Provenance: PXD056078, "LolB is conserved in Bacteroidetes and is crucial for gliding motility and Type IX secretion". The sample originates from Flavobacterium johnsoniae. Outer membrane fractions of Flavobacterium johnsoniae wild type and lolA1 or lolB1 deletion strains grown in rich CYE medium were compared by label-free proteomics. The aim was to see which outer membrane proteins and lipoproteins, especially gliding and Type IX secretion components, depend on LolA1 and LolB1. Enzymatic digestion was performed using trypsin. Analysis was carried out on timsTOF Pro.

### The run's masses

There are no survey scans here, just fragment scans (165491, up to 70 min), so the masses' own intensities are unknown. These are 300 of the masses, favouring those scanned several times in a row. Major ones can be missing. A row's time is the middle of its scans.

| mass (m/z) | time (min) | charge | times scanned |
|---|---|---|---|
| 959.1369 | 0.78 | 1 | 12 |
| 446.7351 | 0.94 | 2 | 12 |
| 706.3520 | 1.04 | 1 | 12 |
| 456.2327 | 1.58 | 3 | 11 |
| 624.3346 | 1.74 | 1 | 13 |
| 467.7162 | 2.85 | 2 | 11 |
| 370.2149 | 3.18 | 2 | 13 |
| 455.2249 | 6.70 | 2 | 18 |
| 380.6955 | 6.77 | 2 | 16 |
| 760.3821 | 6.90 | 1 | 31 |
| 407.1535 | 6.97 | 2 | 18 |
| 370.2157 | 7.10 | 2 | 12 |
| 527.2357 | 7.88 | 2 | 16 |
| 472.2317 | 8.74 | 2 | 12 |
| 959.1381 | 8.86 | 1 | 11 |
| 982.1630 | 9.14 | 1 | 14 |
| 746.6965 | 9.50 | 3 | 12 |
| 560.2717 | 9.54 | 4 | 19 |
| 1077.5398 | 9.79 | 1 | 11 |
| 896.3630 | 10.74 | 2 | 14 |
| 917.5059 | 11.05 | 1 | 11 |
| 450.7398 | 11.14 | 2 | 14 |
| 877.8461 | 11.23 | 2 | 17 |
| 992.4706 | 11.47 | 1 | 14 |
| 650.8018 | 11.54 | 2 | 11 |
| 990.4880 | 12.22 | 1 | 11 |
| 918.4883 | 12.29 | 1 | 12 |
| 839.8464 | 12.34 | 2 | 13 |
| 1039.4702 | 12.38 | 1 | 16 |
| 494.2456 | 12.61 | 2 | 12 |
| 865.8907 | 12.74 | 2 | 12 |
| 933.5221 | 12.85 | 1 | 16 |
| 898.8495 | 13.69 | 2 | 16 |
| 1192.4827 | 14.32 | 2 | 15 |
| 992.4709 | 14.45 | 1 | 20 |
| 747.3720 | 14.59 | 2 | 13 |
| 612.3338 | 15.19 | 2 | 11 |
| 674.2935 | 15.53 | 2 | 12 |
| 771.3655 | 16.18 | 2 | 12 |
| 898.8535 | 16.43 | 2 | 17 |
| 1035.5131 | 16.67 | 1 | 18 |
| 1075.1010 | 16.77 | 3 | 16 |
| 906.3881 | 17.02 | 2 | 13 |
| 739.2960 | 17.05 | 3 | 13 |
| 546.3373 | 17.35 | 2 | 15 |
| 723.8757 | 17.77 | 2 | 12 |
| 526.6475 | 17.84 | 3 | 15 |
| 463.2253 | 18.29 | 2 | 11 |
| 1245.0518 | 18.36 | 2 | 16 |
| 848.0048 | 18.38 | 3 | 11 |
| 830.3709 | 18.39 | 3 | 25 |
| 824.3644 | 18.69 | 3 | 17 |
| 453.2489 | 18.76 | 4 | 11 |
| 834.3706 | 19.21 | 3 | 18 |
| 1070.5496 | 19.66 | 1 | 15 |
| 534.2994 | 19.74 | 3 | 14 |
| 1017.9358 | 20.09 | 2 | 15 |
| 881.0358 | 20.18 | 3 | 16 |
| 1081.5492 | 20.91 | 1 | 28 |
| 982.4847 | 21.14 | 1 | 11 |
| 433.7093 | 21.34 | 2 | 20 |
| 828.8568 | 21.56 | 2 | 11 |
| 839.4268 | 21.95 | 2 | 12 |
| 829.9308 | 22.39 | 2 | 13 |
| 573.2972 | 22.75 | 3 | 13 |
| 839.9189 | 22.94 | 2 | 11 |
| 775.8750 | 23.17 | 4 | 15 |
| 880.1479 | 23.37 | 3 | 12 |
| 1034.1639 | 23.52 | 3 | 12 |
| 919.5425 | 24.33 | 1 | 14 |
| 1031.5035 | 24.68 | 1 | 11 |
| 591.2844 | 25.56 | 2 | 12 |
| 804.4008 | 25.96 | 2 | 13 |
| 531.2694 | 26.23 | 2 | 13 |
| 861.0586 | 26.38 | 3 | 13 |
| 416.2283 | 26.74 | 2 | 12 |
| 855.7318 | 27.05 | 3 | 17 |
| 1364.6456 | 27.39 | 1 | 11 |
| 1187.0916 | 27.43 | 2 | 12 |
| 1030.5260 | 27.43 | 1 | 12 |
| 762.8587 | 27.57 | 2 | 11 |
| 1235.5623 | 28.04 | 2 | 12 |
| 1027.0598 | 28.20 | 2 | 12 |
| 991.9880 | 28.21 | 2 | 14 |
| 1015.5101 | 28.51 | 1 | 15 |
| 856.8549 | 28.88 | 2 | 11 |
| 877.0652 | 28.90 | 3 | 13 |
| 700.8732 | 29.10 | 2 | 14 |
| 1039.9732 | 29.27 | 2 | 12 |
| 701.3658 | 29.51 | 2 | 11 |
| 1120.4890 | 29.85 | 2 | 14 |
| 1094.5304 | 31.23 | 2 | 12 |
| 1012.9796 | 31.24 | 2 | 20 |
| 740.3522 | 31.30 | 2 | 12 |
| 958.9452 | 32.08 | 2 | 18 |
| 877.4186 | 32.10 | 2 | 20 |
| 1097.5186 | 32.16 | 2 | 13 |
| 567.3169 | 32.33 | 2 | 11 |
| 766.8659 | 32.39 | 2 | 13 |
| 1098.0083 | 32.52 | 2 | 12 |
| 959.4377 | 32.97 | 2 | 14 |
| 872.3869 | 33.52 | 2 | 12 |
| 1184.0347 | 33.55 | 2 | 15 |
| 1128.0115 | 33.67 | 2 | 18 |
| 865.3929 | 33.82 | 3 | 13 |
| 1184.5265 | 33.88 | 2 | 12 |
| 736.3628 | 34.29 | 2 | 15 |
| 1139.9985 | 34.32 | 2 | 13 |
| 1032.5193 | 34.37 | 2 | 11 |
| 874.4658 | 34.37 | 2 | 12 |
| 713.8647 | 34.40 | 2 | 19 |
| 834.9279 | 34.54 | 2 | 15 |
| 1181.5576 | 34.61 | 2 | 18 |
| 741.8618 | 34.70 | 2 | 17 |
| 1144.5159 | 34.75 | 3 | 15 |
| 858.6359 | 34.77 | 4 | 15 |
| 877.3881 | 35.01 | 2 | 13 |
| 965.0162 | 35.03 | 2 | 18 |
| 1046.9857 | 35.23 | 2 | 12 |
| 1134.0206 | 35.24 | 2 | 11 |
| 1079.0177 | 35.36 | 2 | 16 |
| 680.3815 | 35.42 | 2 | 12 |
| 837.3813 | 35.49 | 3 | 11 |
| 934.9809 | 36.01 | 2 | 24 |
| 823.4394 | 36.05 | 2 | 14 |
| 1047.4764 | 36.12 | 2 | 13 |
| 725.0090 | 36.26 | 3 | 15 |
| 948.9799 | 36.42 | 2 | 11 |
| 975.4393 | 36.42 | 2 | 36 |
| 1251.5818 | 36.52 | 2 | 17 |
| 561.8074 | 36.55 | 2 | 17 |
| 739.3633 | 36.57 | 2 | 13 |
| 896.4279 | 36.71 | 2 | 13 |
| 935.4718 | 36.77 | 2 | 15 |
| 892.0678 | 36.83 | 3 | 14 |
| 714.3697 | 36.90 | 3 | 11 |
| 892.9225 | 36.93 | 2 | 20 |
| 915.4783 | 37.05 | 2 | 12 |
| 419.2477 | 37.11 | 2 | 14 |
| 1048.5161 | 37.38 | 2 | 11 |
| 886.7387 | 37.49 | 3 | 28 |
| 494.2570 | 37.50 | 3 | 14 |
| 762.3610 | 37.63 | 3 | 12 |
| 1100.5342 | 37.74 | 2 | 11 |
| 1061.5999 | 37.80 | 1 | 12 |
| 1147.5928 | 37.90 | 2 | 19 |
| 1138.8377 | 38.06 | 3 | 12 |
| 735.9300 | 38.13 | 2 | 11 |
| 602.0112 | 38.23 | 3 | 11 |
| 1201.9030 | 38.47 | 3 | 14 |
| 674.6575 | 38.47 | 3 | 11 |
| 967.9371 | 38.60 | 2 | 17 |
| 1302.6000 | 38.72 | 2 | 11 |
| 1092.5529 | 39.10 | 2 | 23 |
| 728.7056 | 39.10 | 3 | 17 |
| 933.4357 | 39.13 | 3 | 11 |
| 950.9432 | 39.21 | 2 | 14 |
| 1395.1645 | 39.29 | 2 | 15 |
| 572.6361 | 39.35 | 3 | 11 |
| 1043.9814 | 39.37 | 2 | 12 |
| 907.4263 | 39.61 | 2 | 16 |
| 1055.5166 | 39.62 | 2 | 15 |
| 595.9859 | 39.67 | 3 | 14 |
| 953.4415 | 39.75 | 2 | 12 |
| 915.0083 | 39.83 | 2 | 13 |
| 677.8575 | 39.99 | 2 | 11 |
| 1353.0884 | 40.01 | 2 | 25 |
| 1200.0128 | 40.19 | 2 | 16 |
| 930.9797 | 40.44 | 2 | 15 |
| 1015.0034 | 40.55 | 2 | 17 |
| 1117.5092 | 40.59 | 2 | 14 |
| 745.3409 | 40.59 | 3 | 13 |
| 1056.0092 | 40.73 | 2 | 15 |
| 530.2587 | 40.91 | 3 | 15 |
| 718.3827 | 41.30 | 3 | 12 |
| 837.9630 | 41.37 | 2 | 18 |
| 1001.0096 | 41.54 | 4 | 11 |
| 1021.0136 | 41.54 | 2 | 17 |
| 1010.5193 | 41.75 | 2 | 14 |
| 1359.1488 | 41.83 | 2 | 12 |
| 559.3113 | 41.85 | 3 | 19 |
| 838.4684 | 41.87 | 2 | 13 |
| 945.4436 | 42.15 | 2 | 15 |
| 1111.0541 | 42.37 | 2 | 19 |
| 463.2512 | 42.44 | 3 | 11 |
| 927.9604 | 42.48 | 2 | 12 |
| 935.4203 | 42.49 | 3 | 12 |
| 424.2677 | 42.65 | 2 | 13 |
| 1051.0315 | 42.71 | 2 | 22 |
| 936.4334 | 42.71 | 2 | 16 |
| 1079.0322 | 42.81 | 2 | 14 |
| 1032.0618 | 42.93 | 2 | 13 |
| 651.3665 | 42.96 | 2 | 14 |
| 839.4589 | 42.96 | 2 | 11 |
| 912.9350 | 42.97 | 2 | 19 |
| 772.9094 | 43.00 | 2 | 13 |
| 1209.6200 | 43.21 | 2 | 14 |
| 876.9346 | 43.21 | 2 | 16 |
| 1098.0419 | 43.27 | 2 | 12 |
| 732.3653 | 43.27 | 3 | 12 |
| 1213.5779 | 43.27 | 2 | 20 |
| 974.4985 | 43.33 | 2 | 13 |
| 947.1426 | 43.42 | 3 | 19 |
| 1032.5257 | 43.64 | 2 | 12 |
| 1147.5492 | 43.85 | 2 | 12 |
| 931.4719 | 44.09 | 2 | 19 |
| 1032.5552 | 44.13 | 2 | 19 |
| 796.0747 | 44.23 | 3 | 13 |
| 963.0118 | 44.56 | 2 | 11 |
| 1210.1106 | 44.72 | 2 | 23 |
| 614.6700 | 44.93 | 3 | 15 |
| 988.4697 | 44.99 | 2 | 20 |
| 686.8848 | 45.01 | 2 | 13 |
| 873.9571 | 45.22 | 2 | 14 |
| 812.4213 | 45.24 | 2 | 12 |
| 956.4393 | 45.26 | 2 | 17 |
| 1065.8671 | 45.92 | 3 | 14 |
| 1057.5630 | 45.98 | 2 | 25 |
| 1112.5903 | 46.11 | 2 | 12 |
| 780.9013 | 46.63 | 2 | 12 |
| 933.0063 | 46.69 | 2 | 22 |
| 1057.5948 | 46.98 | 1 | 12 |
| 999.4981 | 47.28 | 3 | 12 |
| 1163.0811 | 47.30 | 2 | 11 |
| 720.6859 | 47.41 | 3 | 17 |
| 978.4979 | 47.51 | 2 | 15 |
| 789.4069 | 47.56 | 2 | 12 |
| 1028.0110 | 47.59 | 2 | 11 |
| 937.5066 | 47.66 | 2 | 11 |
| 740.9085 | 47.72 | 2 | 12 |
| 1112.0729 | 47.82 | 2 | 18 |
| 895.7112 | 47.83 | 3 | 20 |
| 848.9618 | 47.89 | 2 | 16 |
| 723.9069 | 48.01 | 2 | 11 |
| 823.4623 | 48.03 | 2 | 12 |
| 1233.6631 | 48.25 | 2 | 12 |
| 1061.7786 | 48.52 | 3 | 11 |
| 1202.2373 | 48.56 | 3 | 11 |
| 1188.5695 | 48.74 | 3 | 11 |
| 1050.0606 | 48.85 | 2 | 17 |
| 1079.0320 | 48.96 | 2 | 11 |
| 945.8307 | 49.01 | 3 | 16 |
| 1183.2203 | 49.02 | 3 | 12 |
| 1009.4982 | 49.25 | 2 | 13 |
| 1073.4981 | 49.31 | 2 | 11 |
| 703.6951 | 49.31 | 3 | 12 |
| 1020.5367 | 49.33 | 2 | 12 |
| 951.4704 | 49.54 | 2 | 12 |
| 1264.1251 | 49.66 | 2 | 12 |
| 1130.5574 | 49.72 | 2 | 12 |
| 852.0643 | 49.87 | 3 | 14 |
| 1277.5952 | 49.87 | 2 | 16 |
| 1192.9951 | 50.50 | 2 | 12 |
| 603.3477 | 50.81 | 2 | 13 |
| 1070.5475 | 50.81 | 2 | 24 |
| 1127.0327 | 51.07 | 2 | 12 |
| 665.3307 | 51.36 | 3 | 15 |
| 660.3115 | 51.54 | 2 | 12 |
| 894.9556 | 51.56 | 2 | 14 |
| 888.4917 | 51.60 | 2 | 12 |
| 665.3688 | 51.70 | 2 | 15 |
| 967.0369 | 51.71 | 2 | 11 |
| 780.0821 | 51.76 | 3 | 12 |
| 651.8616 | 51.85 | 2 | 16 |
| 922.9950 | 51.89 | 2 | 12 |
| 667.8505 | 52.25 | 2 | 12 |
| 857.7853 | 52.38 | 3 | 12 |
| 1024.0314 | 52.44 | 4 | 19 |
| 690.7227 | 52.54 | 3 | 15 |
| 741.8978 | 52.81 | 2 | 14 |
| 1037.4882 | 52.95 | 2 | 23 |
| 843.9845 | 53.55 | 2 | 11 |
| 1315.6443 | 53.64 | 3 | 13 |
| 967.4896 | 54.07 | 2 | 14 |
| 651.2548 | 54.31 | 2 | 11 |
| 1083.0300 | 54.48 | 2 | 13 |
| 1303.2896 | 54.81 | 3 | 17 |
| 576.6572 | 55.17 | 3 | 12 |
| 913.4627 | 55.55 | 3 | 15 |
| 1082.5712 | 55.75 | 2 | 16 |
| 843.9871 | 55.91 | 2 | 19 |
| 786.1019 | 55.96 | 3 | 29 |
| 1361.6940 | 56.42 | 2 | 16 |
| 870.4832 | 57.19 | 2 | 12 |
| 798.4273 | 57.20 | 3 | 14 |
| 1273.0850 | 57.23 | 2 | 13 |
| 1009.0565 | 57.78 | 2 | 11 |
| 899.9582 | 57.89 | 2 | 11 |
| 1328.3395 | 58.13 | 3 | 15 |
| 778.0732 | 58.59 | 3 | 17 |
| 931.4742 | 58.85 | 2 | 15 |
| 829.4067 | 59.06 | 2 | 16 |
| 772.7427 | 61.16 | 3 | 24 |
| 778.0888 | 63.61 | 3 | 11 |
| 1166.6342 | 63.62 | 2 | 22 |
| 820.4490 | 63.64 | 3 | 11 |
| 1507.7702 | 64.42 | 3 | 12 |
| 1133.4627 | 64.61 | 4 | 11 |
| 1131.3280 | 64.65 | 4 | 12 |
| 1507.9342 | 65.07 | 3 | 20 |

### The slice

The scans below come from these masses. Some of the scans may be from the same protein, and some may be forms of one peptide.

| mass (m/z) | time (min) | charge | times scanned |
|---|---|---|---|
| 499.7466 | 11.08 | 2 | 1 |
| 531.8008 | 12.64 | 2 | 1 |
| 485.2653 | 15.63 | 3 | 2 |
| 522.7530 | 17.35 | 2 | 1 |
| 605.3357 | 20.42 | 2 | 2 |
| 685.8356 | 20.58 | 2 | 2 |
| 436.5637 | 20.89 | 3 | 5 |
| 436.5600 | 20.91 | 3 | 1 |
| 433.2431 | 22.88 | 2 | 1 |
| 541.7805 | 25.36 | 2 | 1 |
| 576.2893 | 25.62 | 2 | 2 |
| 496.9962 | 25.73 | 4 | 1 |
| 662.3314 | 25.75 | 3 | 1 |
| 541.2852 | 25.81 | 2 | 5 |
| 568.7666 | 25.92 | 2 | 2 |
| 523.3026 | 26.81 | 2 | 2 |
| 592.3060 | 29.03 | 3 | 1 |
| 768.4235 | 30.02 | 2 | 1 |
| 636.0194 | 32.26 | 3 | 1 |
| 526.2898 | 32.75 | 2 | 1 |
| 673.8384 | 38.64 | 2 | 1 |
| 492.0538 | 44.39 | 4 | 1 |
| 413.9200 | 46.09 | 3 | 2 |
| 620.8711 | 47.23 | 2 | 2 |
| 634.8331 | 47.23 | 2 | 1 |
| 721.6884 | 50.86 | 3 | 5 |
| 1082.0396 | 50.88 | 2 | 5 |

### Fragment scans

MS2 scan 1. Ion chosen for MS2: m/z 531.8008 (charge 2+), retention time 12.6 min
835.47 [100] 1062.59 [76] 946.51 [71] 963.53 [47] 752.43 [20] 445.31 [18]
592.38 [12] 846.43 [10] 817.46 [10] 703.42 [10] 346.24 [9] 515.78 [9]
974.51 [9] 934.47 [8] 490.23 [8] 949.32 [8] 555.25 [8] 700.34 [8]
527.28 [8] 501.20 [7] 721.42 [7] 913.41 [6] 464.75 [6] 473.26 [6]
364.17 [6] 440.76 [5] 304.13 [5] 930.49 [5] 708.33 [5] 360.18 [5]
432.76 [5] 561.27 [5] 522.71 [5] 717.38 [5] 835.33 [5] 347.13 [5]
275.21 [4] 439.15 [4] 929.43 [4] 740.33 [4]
Suggested sequence: VQNEFVAKK
Estimated probability: 99%
From: Large ribosomal subunit protein bL19 (rplS, A5FHV5)
Peak annotations:
835.47  y(7)
946.51  y(8)-NH3
963.53  y(8)
445.31  y(4)
592.38  y(5)
817.46  y(7)-H2O
703.42  y(6)-H2O
346.24  y(3)
490.23  NEFV internal
721.42  y(6)
473.26  y(8)-H2O 2+
275.21  y(2)

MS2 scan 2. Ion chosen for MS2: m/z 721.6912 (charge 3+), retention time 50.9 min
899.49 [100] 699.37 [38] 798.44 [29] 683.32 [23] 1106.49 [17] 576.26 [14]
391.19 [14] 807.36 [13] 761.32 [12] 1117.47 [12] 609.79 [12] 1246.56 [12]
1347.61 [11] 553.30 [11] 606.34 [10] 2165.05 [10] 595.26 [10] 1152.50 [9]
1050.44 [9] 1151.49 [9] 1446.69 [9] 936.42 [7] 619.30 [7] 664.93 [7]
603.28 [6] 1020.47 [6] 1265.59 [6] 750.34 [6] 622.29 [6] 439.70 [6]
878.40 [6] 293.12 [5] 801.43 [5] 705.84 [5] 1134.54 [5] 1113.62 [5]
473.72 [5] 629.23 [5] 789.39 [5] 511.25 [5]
Suggested sequence: KDFPDFGAGDTITVFYEIK
Estimated probability: 99%
From: Large ribosomal subunit protein bL19 (rplS, A5FHV5)
Peak annotations:
899.49  y(7)
699.37  y(5)
798.44  y(6)
683.32  b(13) 2+
576.26  b(11) 2+
391.19  b(3)
807.36  b(7)
1246.56  b(12)-H2O
1347.61  b(13)-H2O
1152.50  b(11) isotope
1050.44  b(10)
1151.49  b(11)
1446.69  b(14)-H2O
603.28  b(5)
750.34  b(6)
439.70  b(8) 2+
878.40  b(8)
1113.62  y(9)
511.25  TVFY internal

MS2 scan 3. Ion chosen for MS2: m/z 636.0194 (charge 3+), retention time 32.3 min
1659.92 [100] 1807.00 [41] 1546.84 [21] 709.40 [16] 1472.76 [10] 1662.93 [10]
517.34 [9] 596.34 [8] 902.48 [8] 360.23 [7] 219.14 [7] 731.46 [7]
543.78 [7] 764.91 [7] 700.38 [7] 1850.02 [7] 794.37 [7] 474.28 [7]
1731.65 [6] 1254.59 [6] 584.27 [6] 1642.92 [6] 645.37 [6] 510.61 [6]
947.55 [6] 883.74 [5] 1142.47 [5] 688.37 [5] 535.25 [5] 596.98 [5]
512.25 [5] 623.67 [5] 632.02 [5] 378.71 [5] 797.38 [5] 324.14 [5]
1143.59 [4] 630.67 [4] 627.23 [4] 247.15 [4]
Suggested sequence: VFLEQVDKTDTIKIEK
Estimated probability: 99%
From: Transcriptional regulator, LacI family (SAMN05444388_10712, A0A1M6YIN9)
Peak annotations:
1659.92  y(14)
1807.00  y(15)
1546.84  y(13)
709.40  y(12) 2+
517.34  y(4)
360.23  b(3)
731.46  y(6)
764.91  y(13)-H2O 2+
474.28  y(8) 2+
1642.92  y(14)-NH3
645.37  y(11) 2+
947.55  y(8)
247.15  b(2)

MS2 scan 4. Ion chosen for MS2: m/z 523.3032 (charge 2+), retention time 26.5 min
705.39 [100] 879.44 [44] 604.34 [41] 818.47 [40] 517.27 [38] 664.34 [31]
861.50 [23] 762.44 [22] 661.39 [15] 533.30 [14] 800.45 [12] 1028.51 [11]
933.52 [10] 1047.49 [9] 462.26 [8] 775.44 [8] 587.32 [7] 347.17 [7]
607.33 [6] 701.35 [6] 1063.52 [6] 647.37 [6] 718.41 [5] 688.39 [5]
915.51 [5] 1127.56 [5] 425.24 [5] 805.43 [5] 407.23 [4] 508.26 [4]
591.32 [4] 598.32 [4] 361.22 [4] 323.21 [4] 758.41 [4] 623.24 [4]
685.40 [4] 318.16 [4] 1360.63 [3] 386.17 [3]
Suggested sequence: LNITAATVSR
Estimated probability: 99%
From: Transcriptional regulator, LacI family (SAMN05444388_10712, A0A1M6YIN9)
Peak annotations:
705.39  y(7)
604.34  y(6)
818.47  y(8)
533.30  y(5)
800.45  y(8)-H2O
462.26  y(4)
587.32  y(6)-NH3
915.51  y(9)-NH3
425.24  b(4)-NH3
361.22  y(3)
323.21  b(3)-H2O

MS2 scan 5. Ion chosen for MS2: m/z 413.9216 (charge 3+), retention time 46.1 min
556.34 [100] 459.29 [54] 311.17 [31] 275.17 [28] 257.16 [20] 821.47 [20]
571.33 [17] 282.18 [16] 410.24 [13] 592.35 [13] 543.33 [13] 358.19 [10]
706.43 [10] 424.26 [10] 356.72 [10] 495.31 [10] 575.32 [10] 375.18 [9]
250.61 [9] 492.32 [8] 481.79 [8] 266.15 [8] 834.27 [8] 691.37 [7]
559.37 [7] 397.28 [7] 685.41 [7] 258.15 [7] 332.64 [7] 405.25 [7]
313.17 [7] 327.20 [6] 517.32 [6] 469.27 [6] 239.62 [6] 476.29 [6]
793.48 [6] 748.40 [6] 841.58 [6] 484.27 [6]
Suggested sequence: IFPVNLPALQK
Estimated probability: 90%
From: Large ribosomal subunit protein bL19 (rplS, A5FHV5)
Peak annotations:
556.34  y(5)
459.29  y(4)
275.17  y(2)
257.16  y(2)-H2O
571.33  b(5)
282.18  LPA internal
410.24  PALQ internal
592.35  PVNLPA internal
543.33  a(5)
424.26  PVNL internal
481.79  y(9)-NH3 2+
258.15  y(2)-NH3
327.20  y(9) 3+

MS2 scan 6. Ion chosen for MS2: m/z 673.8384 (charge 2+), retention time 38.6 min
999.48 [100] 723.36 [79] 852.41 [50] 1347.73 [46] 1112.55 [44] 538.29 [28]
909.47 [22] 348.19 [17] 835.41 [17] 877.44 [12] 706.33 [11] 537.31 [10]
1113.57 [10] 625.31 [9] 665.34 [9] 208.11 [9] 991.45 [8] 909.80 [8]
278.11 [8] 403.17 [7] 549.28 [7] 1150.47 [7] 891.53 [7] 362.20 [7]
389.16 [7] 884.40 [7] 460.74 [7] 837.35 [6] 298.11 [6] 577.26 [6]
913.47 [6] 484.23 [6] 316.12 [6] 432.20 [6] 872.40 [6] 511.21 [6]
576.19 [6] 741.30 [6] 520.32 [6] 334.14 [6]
Suggested sequence: AYIFEGENYLK
Estimated probability: 99%
From: OstA-like protein (SAMN05444388_105340, A0A1M7BB71)
Peak annotations:
999.48  y(8)
723.36  y(6)
852.41  y(7)
1112.55  y(9)
348.19  b(3)
706.33  y(6)-NH3
537.31  y(4)

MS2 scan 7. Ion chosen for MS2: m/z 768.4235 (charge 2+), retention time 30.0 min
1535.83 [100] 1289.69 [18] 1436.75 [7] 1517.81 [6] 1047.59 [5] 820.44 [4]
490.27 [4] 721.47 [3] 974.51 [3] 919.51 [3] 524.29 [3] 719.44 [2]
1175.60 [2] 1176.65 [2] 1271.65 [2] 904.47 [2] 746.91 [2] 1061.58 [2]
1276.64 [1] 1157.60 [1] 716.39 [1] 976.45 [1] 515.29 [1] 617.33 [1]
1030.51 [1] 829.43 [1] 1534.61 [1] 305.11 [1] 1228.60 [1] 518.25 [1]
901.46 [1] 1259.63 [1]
Suggested sequence: VFLEQVDKTDTIK
Estimated probability: 99%
From: Transcriptional regulator, LacI family (SAMN05444388_10712, A0A1M6YIN9)
Peak annotations:
1535.83  p
1289.69  y(11)
1436.75  y(12)
1047.59  y(9)
820.44  y(7)
919.51  y(8)
524.29  y(9) 2+
1175.60  b(10)
1276.64  b(11)
1157.60  b(10)-H2O
716.39  b(6)
515.29  y(9)-H2O 2+
617.33  b(5)
1259.63  b(11)-NH3

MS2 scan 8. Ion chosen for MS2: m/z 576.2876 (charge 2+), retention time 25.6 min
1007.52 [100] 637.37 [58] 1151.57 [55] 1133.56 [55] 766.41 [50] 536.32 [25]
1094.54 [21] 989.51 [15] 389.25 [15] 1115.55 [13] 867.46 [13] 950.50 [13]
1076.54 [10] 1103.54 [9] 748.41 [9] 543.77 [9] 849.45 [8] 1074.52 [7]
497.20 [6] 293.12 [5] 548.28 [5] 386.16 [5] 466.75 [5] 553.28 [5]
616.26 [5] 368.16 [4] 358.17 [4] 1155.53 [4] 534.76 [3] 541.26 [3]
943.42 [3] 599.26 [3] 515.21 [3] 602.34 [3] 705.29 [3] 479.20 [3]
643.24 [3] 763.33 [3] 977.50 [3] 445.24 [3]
Suggested sequence: GSGT(-18.01)TETFTIR
Estimated probability: 90%
From: Large ribosomal subunit protein bL19 (rplS, A5FHV5)
Peak annotations:
1007.52  y(9)
637.37  y(5)
1151.57  p
766.41  y(6)
536.32  y(4)
1094.54  y(10)
989.51  y(9)-H2O
389.25  y(3)
867.46  y(7)
950.50  y(8)
1076.54  y(10)-H2O
748.41  y(6)-H2O
849.45  y(7)-H2O
497.20  b(6)-H2O
386.16  b(5)
466.75  y(8)-H2O 2+
616.26  b(7)
368.16  b(5)-H2O
515.21  b(6)
763.33  b(8)

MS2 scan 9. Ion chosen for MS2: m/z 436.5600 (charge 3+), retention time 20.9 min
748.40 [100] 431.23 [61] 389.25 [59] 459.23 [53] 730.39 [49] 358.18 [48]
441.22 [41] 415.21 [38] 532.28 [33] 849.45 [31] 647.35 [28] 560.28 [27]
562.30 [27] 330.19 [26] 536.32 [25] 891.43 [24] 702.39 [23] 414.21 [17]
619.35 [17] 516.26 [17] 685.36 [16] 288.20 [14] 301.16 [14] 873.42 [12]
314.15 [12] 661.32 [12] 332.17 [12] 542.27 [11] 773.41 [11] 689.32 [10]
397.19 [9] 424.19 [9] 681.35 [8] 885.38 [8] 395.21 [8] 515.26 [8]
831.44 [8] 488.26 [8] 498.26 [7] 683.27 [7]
Suggested sequence: RGSGTTET(-18.01)FTIR
Estimated probability: 90%
From: Large ribosomal subunit protein bL19 (rplS, A5FHV5)
Peak annotations:
748.40  y(6)
431.23  a(5)
389.25  y(3)
459.23  b(5)
730.39  y(6)-H2O
358.18  b(4)
441.22  b(5)-H2O
532.28  a(6)
849.45  y(7)
560.28  b(6)
330.19  a(4)
536.32  y(4)
619.35  y(5)
288.20  y(2)
301.16  b(3)
661.32  a(7)
542.27  b(6)-H2O
689.32  b(7)
831.44  y(7)-H2O

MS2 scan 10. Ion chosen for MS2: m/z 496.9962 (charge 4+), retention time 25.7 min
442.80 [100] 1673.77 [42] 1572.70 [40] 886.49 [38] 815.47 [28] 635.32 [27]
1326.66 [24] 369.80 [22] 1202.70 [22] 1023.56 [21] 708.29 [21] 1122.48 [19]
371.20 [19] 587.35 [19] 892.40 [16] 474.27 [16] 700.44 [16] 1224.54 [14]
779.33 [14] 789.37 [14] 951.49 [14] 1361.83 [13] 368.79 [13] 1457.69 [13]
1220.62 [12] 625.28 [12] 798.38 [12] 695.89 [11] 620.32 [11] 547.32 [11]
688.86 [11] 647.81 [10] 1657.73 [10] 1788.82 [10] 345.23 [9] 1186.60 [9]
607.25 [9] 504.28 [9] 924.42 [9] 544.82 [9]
Suggested sequence: VVLTDYRGDAPYTYHSK
Estimated probability: 90%
From: Secreted protein (Fjoh_4129, A5FCD1)
Peak annotations:
1673.77  y(14)
1572.70  y(13)
886.49  b(8)-H2O
635.32  y(5)
371.20  y(3)
1457.69  y(12)
798.38  y(6)
647.81  y(11) 2+

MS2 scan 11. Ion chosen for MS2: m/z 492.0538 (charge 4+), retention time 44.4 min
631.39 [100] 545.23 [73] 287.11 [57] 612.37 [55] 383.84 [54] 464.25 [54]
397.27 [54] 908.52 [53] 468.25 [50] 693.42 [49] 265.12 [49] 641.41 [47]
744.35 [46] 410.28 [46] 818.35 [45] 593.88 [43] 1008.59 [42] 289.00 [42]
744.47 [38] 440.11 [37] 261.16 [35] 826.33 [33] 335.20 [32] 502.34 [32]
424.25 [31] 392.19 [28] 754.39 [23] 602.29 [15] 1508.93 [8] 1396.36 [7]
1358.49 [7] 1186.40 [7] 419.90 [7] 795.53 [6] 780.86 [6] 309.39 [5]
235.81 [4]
Suggested sequence: IFPVNLPALQKIEINKK
Estimated probability: 90%
From: Large ribosomal subunit protein bL19 (rplS, A5FHV5)
Peak annotations:
631.39  y(5)
641.41  y(11) 2+
744.47  y(6)
261.16  b(2)
502.34  y(4)
1508.93  y(13)

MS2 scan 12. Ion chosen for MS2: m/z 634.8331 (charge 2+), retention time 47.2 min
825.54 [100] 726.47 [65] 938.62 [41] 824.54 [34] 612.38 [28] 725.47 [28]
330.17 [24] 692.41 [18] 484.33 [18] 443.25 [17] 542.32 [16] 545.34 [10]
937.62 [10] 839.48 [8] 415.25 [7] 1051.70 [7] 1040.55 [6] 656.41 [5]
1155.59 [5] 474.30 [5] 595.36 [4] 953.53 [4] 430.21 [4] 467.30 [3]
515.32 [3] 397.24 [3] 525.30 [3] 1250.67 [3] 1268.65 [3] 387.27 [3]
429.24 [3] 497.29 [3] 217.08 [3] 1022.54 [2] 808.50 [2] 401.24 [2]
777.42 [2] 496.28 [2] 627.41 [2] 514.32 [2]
Suggested sequence: IDSNFFASVIR
Estimated probability: 90%
From: Transcriptional regulator, LacI family (SAMN05444388_10712, A0A1M6YIN9)
Peak annotations:
692.41  y(6)
545.34  y(5)
839.48  y(7)
1040.55  y(9)
1155.59  y(10)
474.30  y(4)
953.53  y(8)
387.27  y(3)
1022.54  y(9)-H2O
Apparently also in the isolation window: TDLIVIQPLVR (2+, m/z 633.89): b(2) 217.08, b(3) 330.17, b(4) 443.25, y(4) 484.33, b(5) 542.32, y(5) 612.38, y(6) 725.47, y(7) 824.54, y(8) 937.62

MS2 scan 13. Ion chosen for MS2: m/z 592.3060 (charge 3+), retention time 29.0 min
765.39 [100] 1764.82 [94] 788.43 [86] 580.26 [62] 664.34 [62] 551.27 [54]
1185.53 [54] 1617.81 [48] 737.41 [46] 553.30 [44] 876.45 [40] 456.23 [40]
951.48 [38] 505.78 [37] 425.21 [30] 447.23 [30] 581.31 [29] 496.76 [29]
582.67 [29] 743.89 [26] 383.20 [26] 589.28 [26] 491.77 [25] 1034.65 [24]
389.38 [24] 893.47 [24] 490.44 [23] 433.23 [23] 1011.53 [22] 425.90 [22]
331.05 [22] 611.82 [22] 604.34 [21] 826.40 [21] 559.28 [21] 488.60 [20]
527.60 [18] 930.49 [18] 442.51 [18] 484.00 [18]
Suggested sequence: SKHIDGVSSVTINDFR
Estimated probability: 90%
From: Transcriptional regulator, LacI family (SAMN05444388_10712, A0A1M6YIN9)
Peak annotations:
765.39  y(6)
664.34  y(5)
456.23  b(9) 2+
447.23  b(9)-H2O 2+
581.31  b(5)
496.76  b(10)-H2O 2+
383.20  y(6) 2+

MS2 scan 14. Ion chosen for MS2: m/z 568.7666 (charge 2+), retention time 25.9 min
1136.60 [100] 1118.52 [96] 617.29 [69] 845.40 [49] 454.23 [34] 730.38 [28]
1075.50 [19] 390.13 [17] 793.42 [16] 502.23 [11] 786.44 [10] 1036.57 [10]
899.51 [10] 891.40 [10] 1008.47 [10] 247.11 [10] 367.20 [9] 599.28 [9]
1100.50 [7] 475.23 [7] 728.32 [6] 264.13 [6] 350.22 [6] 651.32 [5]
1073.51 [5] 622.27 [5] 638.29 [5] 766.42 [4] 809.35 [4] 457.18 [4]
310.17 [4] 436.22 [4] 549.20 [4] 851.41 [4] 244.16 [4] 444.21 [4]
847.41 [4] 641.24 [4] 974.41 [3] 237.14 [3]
Suggested sequence: QYDLYSGYK
Estimated probability: 99%
From: Secreted protein (Fjoh_4129, A5FCD1)
Peak annotations:
617.29  y(5)
845.40  y(7)
454.23  y(4)
730.38  y(6)
390.13  b(3)-NH3
502.23  b(4)-H2O
1008.47  y(8)
367.20  y(3)
599.28  y(5)-H2O
264.13  a(2)
809.35  b(7)-H2O
310.17  y(2)
436.22  y(4)-H2O
Apparently also in the isolation window: VHITNIDVPK (2+, m/z 568.33): y(7) 786.44, b(7) 793.42, y(8) 899.51, y(9) 1036.57

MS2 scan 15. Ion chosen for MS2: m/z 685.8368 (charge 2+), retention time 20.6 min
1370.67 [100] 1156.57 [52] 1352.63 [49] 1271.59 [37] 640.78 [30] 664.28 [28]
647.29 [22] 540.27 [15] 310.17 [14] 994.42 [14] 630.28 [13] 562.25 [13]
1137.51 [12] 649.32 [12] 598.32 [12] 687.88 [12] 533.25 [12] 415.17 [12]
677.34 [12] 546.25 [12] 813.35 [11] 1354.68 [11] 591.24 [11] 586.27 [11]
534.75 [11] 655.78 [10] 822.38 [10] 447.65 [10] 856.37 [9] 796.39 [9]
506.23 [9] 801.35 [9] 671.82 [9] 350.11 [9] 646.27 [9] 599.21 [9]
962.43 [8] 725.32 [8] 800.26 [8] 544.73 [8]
Suggested sequence: VDHDGIVLTC(+57.02)NK
Estimated probability: 60%
From: OstA-like protein (SAMN05444388_105340, A0A1M7BB71), if the peptide is right
Peak annotations:
1370.67  p
1156.57  y(10)
1271.59  y(11)

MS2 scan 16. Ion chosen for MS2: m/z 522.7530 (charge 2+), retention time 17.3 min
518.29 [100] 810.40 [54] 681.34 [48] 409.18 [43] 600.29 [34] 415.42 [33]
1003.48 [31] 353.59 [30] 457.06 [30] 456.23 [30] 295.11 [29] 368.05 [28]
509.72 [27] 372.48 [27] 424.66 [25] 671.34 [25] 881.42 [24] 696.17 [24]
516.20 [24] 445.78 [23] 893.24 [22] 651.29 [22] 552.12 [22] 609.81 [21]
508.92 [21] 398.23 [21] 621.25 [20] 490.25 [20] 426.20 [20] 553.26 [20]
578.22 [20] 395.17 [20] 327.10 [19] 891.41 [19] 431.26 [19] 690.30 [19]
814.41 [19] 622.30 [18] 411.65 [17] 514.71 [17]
Suggested sequence: YAEYSGNLK
Estimated probability: 98%
From: OstA-like protein (SAMN05444388_105340, A0A1M7BB71)
Peak annotations:
518.29  y(5)
810.40  y(7)
881.42  y(8)
431.26  y(4)

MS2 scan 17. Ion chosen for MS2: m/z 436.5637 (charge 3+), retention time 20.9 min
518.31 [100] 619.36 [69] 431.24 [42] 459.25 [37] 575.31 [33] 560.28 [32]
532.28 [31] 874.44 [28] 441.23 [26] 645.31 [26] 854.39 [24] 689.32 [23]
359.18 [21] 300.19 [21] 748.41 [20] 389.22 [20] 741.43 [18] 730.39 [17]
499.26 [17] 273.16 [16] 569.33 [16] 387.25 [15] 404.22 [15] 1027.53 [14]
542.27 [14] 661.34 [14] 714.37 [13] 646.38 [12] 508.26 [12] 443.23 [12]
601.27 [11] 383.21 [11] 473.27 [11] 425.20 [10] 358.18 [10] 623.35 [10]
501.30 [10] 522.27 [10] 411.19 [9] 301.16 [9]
Suggested sequence: RGSGTTETFT(-18.01)IR
Estimated probability: 35%
From: Large ribosomal subunit protein bL19 (rplS, A5FHV5), if the peptide is right
Peak annotations:
518.31  y(4)
619.36  y(5)
560.28  b(6)
532.28  a(6)
441.23  b(5)-H2O
689.32  b(7)
748.41  y(6)
730.39  y(6)-H2O
542.27  b(6)-H2O
358.18  b(4)
301.16  b(3)

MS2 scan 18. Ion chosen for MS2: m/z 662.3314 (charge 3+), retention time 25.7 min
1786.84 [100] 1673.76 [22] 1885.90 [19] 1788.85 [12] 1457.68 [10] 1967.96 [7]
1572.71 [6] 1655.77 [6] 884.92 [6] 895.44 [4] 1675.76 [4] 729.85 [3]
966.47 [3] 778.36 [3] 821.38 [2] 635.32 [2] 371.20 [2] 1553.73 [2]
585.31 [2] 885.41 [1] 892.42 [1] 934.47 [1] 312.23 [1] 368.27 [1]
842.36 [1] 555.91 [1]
Same neutral mass as scan 10, in a different charge state and at about the same time. Recurring here: scan 10's y(3), y(5), y(12), y(13) and y(14).
Suggested sequence: VVLTDYRGDAPYTYHSK
Estimated probability: 99%
From: Secreted protein (Fjoh_4129, A5FCD1)
Peak annotations:
1786.84  y(15)
1673.76  y(14)
1885.90  y(16)
1457.68  y(12)
1572.71  y(13)
1655.77  y(14)-H2O
884.92  y(15)-H2O 2+
895.44  y(7)
966.47  y(8)
778.36  y(13)-NH3 2+
635.32  y(5)
371.20  y(3)
585.31  b(11)-H2O 2+
885.41  y(15)-NH3 2+
312.23  b(3)

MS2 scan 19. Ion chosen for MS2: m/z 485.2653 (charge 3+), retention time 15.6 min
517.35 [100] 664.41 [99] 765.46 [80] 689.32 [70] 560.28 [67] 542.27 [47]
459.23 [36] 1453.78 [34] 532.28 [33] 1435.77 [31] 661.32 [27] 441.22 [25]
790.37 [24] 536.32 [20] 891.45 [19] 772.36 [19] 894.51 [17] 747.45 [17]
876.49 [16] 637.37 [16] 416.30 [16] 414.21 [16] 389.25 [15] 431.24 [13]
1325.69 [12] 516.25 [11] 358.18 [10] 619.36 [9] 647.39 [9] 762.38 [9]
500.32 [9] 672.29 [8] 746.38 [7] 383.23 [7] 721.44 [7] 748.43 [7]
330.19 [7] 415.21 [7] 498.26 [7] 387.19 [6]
Relative to scan 9, this peptide measures about 146.12 Da heavier. Recurring here: scan 9's b(4), b(5), b(6) and b(7). Moved by the same mass: scan 9's y(5) to 765.46 (y(6) here), y(6) to 894.51 (y(7) here).
Suggested sequence: RGSGTTETFTIRK
Estimated probability: 99%
From: Large ribosomal subunit protein bL19 (rplS, A5FHV5)
Peak annotations:
517.35  y(4)
664.41  y(5)
765.46  y(6)
689.32  b(7)
560.28  b(6)
542.27  b(6)-H2O
459.23  b(5)
1453.78  p
532.28  a(6)
661.32  a(7)
441.22  b(5)-H2O
790.37  b(8)
772.36  b(8)-H2O
894.51  y(7)
747.45  y(6)-H2O
876.49  y(7)-H2O
416.30  y(3)
431.24  a(5)
358.18  b(4)
647.39  y(5)-NH3
762.38  a(8)
500.32  y(4)-NH3
672.29  b(7)-NH3
383.23  y(6) 2+
748.43  y(6)-NH3

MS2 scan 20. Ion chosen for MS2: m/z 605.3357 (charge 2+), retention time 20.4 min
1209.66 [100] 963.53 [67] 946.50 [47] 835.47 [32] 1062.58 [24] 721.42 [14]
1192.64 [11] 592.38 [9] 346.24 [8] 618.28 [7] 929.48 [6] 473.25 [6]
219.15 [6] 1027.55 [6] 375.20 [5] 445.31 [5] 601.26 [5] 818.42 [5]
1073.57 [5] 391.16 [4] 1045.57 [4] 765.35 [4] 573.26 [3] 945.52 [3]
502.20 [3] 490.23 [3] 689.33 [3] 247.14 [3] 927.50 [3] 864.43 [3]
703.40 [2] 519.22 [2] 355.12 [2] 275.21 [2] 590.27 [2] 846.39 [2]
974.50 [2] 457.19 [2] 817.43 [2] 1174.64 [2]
Relative to scan 1, this peptide measures about 147.07 Da heavier. The peaks in common include scan 1's y(2), y(3), y(4), y(5), y(6), y(7) and y(8).
Suggested sequence: FVQNEFVAKK
Estimated probability: 99%
From: Large ribosomal subunit protein bL19 (rplS, A5FHV5)
Peak annotations:
1209.66  p
963.53  y(8)
946.50  y(8)-NH3
835.47  y(7)
1062.58  y(9)
721.42  y(6)
592.38  y(5)
346.24  y(3)
618.28  b(5)
473.25  y(8)-H2O 2+
219.15  a(2)
375.20  b(3)
445.31  y(4)
601.26  b(5)-NH3
391.16  NEF internal
1045.57  y(9)-NH3
765.35  b(6)
945.52  y(8)-H2O
490.23  NEFV internal
247.14  b(2)
864.43  b(7)
703.40  y(6)-H2O
519.22  QNEF internal
275.21  y(2)

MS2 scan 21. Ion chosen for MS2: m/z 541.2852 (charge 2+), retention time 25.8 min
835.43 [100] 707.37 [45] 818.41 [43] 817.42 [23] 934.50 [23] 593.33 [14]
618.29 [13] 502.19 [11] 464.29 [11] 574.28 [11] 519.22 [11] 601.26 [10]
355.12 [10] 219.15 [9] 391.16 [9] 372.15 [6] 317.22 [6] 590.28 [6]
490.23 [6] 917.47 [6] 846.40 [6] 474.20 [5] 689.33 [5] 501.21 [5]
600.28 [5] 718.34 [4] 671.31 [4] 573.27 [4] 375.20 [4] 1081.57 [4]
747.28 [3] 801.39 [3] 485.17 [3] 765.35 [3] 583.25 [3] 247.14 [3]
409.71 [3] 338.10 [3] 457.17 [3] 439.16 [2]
Relative to scan 20, the neutral mass is about 128.10 Da lighter. Shared peaks include scan 20's b(2), b(3), b(5) and b(6). Moved by the same mass: scan 20's y(4) to 317.22 (y(3) here), y(5) to 464.29 (y(4) here), y(6) to 593.33 (y(5) here), y(7) to 707.37 (y(6) here), y(8) to 835.43 (y(7) here).
Suggested sequence: FVQNEFVAK
Estimated probability: 99%
From: Large ribosomal subunit protein bL19 (rplS, A5FHV5)
Peak annotations:
835.43  y(7)
707.37  y(6)
818.41  y(7)-NH3
817.42  y(7)-H2O
934.50  y(8)
593.33  y(5)
618.29  b(5)
464.29  y(4)
519.22  QNEF internal
601.26  b(5)-NH3
219.15  a(2)
391.16  NEF internal
372.15  QNE internal
317.22  y(3)
490.23  NEFV internal
600.28  b(5)-H2O
375.20  b(3)
1081.57  p
765.35  b(6)
247.14  b(2)

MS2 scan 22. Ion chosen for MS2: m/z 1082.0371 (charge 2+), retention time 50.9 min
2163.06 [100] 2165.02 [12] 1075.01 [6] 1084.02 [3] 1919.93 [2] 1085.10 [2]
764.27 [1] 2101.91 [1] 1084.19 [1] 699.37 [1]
Suggested sequence: KDFPDFGAGDTITVFYEIK
Estimated probability: 60%
From: Large ribosomal subunit protein bL19 (rplS, A5FHV5), if the peptide is right
Peak annotations:
2163.06  p
1919.93  y(17)
699.37  y(5)

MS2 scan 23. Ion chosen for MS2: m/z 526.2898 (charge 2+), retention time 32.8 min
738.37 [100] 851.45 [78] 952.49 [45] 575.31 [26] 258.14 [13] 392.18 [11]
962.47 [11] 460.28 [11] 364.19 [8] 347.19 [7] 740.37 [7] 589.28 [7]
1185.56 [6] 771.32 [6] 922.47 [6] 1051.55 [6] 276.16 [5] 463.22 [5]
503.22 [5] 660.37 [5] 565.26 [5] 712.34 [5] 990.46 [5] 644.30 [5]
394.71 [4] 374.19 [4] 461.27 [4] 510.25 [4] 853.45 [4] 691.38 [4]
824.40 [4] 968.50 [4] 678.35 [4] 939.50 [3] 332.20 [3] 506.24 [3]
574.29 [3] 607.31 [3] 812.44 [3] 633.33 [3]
Suggested sequence: VTIYDIAEK
Estimated probability: 99%
From: Transcriptional regulator, LacI family (SAMN05444388_10712, A0A1M6YIN9)
Peak annotations:
738.37  y(6)
851.45  y(7)
952.49  y(8)
575.31  y(5)
392.18  IYD internal
460.28  y(4)
347.19  y(3)
276.16  y(2)
463.22  YDIA internal
574.29  b(5)-H2O

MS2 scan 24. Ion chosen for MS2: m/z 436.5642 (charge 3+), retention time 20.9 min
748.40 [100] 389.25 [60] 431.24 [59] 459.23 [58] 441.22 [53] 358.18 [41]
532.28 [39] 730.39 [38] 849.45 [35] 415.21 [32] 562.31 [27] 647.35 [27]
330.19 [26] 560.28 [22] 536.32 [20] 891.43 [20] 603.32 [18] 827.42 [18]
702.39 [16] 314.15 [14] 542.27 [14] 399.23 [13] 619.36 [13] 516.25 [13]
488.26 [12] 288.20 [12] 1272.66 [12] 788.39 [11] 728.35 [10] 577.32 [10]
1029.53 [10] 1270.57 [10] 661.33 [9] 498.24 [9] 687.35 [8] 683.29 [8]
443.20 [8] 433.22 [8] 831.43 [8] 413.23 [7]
The same precursor as scan 9 and at about the same time. Recurring here: that scan's b(5), b(6), y(2), y(3), y(4), y(5), y(6) and y(7).
Suggested sequence: RGSGTTET(-18.01)FTIR
Estimated probability: 85%
From: Large ribosomal subunit protein bL19 (rplS, A5FHV5)
Peak annotations:
748.40  y(6)
389.25  y(3)
431.24  a(5)
459.23  b(5)
441.22  b(5)-H2O
358.18  b(4)
532.28  a(6)
730.39  y(6)-H2O
849.45  y(7)
330.19  a(4)
560.28  b(6)
536.32  y(4)
542.27  b(6)-H2O
619.36  y(5)
288.20  y(2)
831.43  y(7)-H2O

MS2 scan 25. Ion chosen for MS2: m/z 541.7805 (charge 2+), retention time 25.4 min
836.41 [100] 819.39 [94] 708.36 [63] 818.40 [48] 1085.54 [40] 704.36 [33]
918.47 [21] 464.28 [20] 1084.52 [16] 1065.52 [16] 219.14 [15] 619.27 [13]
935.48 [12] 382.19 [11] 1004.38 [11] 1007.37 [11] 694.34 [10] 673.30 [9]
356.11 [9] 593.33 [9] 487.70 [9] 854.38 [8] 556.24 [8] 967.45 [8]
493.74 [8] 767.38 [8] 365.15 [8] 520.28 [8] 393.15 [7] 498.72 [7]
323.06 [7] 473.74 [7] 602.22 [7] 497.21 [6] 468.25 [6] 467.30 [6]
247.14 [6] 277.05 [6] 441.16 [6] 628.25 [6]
Relative to scan 21, this peptide measures about 0.99 Da heavier. Shared peaks include scan 21's b(2), y(4) and y(5). Moved by the same mass: that scan's b(5) to 619.27, y(6) to 708.36, y(7) to 836.41, y(8) to 935.48.
Suggested sequence: FVQN(+0.98)EFVAK
Estimated probability: 98%
From: Large ribosomal subunit protein bL19 (rplS, A5FHV5)
Peak annotations:
836.41  y(7)
819.39  y(7)-NH3
708.36  y(6)
818.40  y(7)-H2O
464.28  y(4)
219.14  a(2)
619.27  b(5)
935.48  y(8)
593.33  y(5)
468.25  y(8) 2+
247.14  b(2)

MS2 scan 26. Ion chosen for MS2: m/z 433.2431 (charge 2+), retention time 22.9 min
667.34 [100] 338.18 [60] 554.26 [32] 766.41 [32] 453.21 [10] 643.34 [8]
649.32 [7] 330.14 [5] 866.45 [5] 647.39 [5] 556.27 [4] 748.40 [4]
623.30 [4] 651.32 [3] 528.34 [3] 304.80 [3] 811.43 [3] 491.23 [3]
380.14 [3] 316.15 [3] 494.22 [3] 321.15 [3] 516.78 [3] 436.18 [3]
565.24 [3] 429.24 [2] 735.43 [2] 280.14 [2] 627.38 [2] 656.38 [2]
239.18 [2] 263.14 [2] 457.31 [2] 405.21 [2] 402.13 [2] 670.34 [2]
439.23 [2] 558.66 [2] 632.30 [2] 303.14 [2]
Against scan 18, this peptide measures about 1119.50 Da lighter. Moved by the same mass: that scan's y(12) to 338.18 (y(2) here), y(13) to 453.21 (y(3) here), y(14) to 554.26 (y(4) here), y(15) to 667.34 (y(5) here), y(16) to 766.41 (y(6) here).
Suggested sequence: VVLTDYR
Estimated probability: 99%
From: Secreted protein (Fjoh_4129, A5FCD1)
Peak annotations:
667.34  y(5)
338.18  y(2)
554.26  y(4)
766.41  y(6)
453.21  y(3)
748.40  y(6)-H2O
321.15  y(2)-NH3
436.18  y(3)-NH3

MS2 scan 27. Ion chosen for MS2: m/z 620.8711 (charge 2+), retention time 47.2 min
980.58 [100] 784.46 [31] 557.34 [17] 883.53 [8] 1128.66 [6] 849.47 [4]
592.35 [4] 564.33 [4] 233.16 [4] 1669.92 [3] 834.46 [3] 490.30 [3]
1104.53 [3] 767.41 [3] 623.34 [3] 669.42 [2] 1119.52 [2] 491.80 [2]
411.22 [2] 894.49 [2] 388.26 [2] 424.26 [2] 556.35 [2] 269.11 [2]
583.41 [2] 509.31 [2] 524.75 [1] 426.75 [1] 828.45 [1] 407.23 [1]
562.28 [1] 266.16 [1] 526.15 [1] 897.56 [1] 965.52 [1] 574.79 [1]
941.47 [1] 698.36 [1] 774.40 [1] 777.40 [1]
Suggested sequence: IFPVNLPALQ(+0.98)K
Estimated probability: 45%
Other candidates: IFPVN(+0.98)LPALQK - 25%
From: Large ribosomal subunit protein bL19 (rplS, A5FHV5), if the peptide is right
Peak annotations (first sequence):
980.58  y(9)
784.46  y(7)
557.34  y(5)
883.53  y(8)
592.35  PVNLPA internal
564.33  y(10) 2+
233.16  a(2)
424.26  PVNL internal

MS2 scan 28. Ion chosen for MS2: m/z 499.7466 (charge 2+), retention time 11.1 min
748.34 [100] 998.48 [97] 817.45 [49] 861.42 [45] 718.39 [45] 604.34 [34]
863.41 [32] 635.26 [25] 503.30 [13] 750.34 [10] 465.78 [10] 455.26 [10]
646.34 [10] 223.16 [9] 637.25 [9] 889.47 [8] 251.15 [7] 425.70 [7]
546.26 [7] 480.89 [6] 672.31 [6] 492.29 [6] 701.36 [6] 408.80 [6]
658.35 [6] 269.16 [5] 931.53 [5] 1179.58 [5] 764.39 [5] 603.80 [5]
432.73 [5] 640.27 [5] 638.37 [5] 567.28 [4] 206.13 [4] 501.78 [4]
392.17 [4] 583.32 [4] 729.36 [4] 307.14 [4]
Suggested sequence: HLINEGC(+57.02)R
Estimated probability: 99%
From: Transcriptional regulator, LacI family (SAMN05444388_10712, A0A1M6YIN9)
Peak annotations:
748.34  y(6)
998.48  p
861.42  y(7)
635.26  y(5)
223.16  a(2)
251.15  b(2)
392.17  y(3)

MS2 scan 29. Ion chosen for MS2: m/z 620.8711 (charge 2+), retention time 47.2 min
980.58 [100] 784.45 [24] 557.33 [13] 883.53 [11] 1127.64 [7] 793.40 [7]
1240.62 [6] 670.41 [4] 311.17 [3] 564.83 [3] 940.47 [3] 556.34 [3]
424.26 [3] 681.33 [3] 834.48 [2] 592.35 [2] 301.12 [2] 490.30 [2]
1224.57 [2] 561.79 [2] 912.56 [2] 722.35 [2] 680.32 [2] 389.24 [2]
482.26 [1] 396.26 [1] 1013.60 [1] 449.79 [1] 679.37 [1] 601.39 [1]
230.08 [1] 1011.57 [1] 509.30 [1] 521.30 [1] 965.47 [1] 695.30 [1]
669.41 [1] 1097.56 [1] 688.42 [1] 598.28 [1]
Suggested sequence: IFPVNLPALQ(+0.98)K
Estimated probability: 95%
From: Large ribosomal subunit protein bL19 (rplS, A5FHV5)
Peak annotations:
980.58  y(9)
784.45  y(7)
557.33  y(5)
883.53  y(8)
1127.64  y(10)
670.41  y(6)
311.17  PVN internal
424.26  PVNL internal
834.48  b(8)-H2O
592.35  PVNLPA internal
389.24  y(3)
521.30  PVNLP internal

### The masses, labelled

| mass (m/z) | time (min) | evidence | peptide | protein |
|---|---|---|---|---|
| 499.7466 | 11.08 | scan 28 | HLINEGC(+57.02)R | Transcriptional regulator, LacI family (A0A1M6YIN9) |
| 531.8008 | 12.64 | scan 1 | VQNEFVAKK | rplS |
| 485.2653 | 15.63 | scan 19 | RGSGTTETFTIRK | rplS |
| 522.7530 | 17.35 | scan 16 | YAEYSGNLK | OstA-like protein (A0A1M7BB71) |
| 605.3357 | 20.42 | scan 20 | FVQNEFVAKK | rplS |
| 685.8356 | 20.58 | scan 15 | VDHDGIVLTC(+57.02)NK (uncertain) | OstA-like protein (A0A1M7BB71), if the peptide is right |
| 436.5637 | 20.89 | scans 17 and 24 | RGSGTTET(-18.01)FTIR | rplS |
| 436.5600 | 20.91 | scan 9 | RGSGTTET(-18.01)FTIR | rplS |
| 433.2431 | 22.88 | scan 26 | VVLTDYR | Secreted protein (A5FCD1) |
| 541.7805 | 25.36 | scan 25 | FVQN(+0.98)EFVAK | rplS |
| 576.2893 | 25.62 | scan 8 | GSGT(-18.01)TETFTIR | rplS |
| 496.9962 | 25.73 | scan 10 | VVLTDYRGDAPYTYHSK | Secreted protein (A5FCD1) |
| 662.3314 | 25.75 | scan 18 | VVLTDYRGDAPYTYHSK | Secreted protein (A5FCD1) |
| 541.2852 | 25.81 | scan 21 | FVQNEFVAK | rplS |
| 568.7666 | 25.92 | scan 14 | QYDLYSGYK | Secreted protein (A5FCD1) |
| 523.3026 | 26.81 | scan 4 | LNITAATVSR | Transcriptional regulator, LacI family (A0A1M6YIN9) |
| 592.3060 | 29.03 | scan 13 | SKHIDGVSSVTINDFR | Transcriptional regulator, LacI family (A0A1M6YIN9) |
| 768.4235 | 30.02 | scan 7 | VFLEQVDKTDTIK | Transcriptional regulator, LacI family (A0A1M6YIN9) |
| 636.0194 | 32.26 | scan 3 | VFLEQVDKTDTIKIEK | Transcriptional regulator, LacI family (A0A1M6YIN9) |
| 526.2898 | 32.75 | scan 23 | VTIYDIAEK | Transcriptional regulator, LacI family (A0A1M6YIN9) |
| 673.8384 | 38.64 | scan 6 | AYIFEGENYLK | OstA-like protein (A0A1M7BB71) |
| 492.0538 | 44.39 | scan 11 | IFPVNLPALQKIEINKK | rplS |
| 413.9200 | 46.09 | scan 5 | IFPVNLPALQK | rplS |
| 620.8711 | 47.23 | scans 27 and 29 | IFPVNLPALQ(+0.98)K | rplS |
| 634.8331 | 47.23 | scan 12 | IDSNFFASVIR | Transcriptional regulator, LacI family (A0A1M6YIN9) |
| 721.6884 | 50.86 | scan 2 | KDFPDFGAGDTITVFYEIK | rplS |
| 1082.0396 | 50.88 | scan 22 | KDFPDFGAGDTITVFYEIK (uncertain) | rplS, if the peptide is right |

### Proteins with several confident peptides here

- Scans 1, 2, 5, 8, 9, 11, 19, 20, 21, 24, 25 and 29: 9 peptides of Large ribosomal subunit protein bL19 (rplS, A5FHV5). These scans cover residues 7-34, 52-64 and 74-90 of its 116 residues. Scans 17, 22 and 27 may belong here too.
- Scans 3, 4, 7, 12, 13, 23 and 28: 7 peptides of Transcriptional regulator, LacI family (SAMN05444388_10712, A0A1M6YIN9). These scans cover residues 5-23, 72-82, 153-168, 176-183 and 308-323 of its 342 residues.
- Scans 6 and 16: 2 peptides of OstA-like protein (SAMN05444388_105340, A0A1M7BB71). These scans cover residues 73-83 and 102-110 of its 559 residues. Scan 15 may belong here too.
- Scans 10, 14, 18 and 26: 3 peptides of Secreted protein (Fjoh_4129, A5FCD1). These scans cover residues 80-105 of its 166 residues.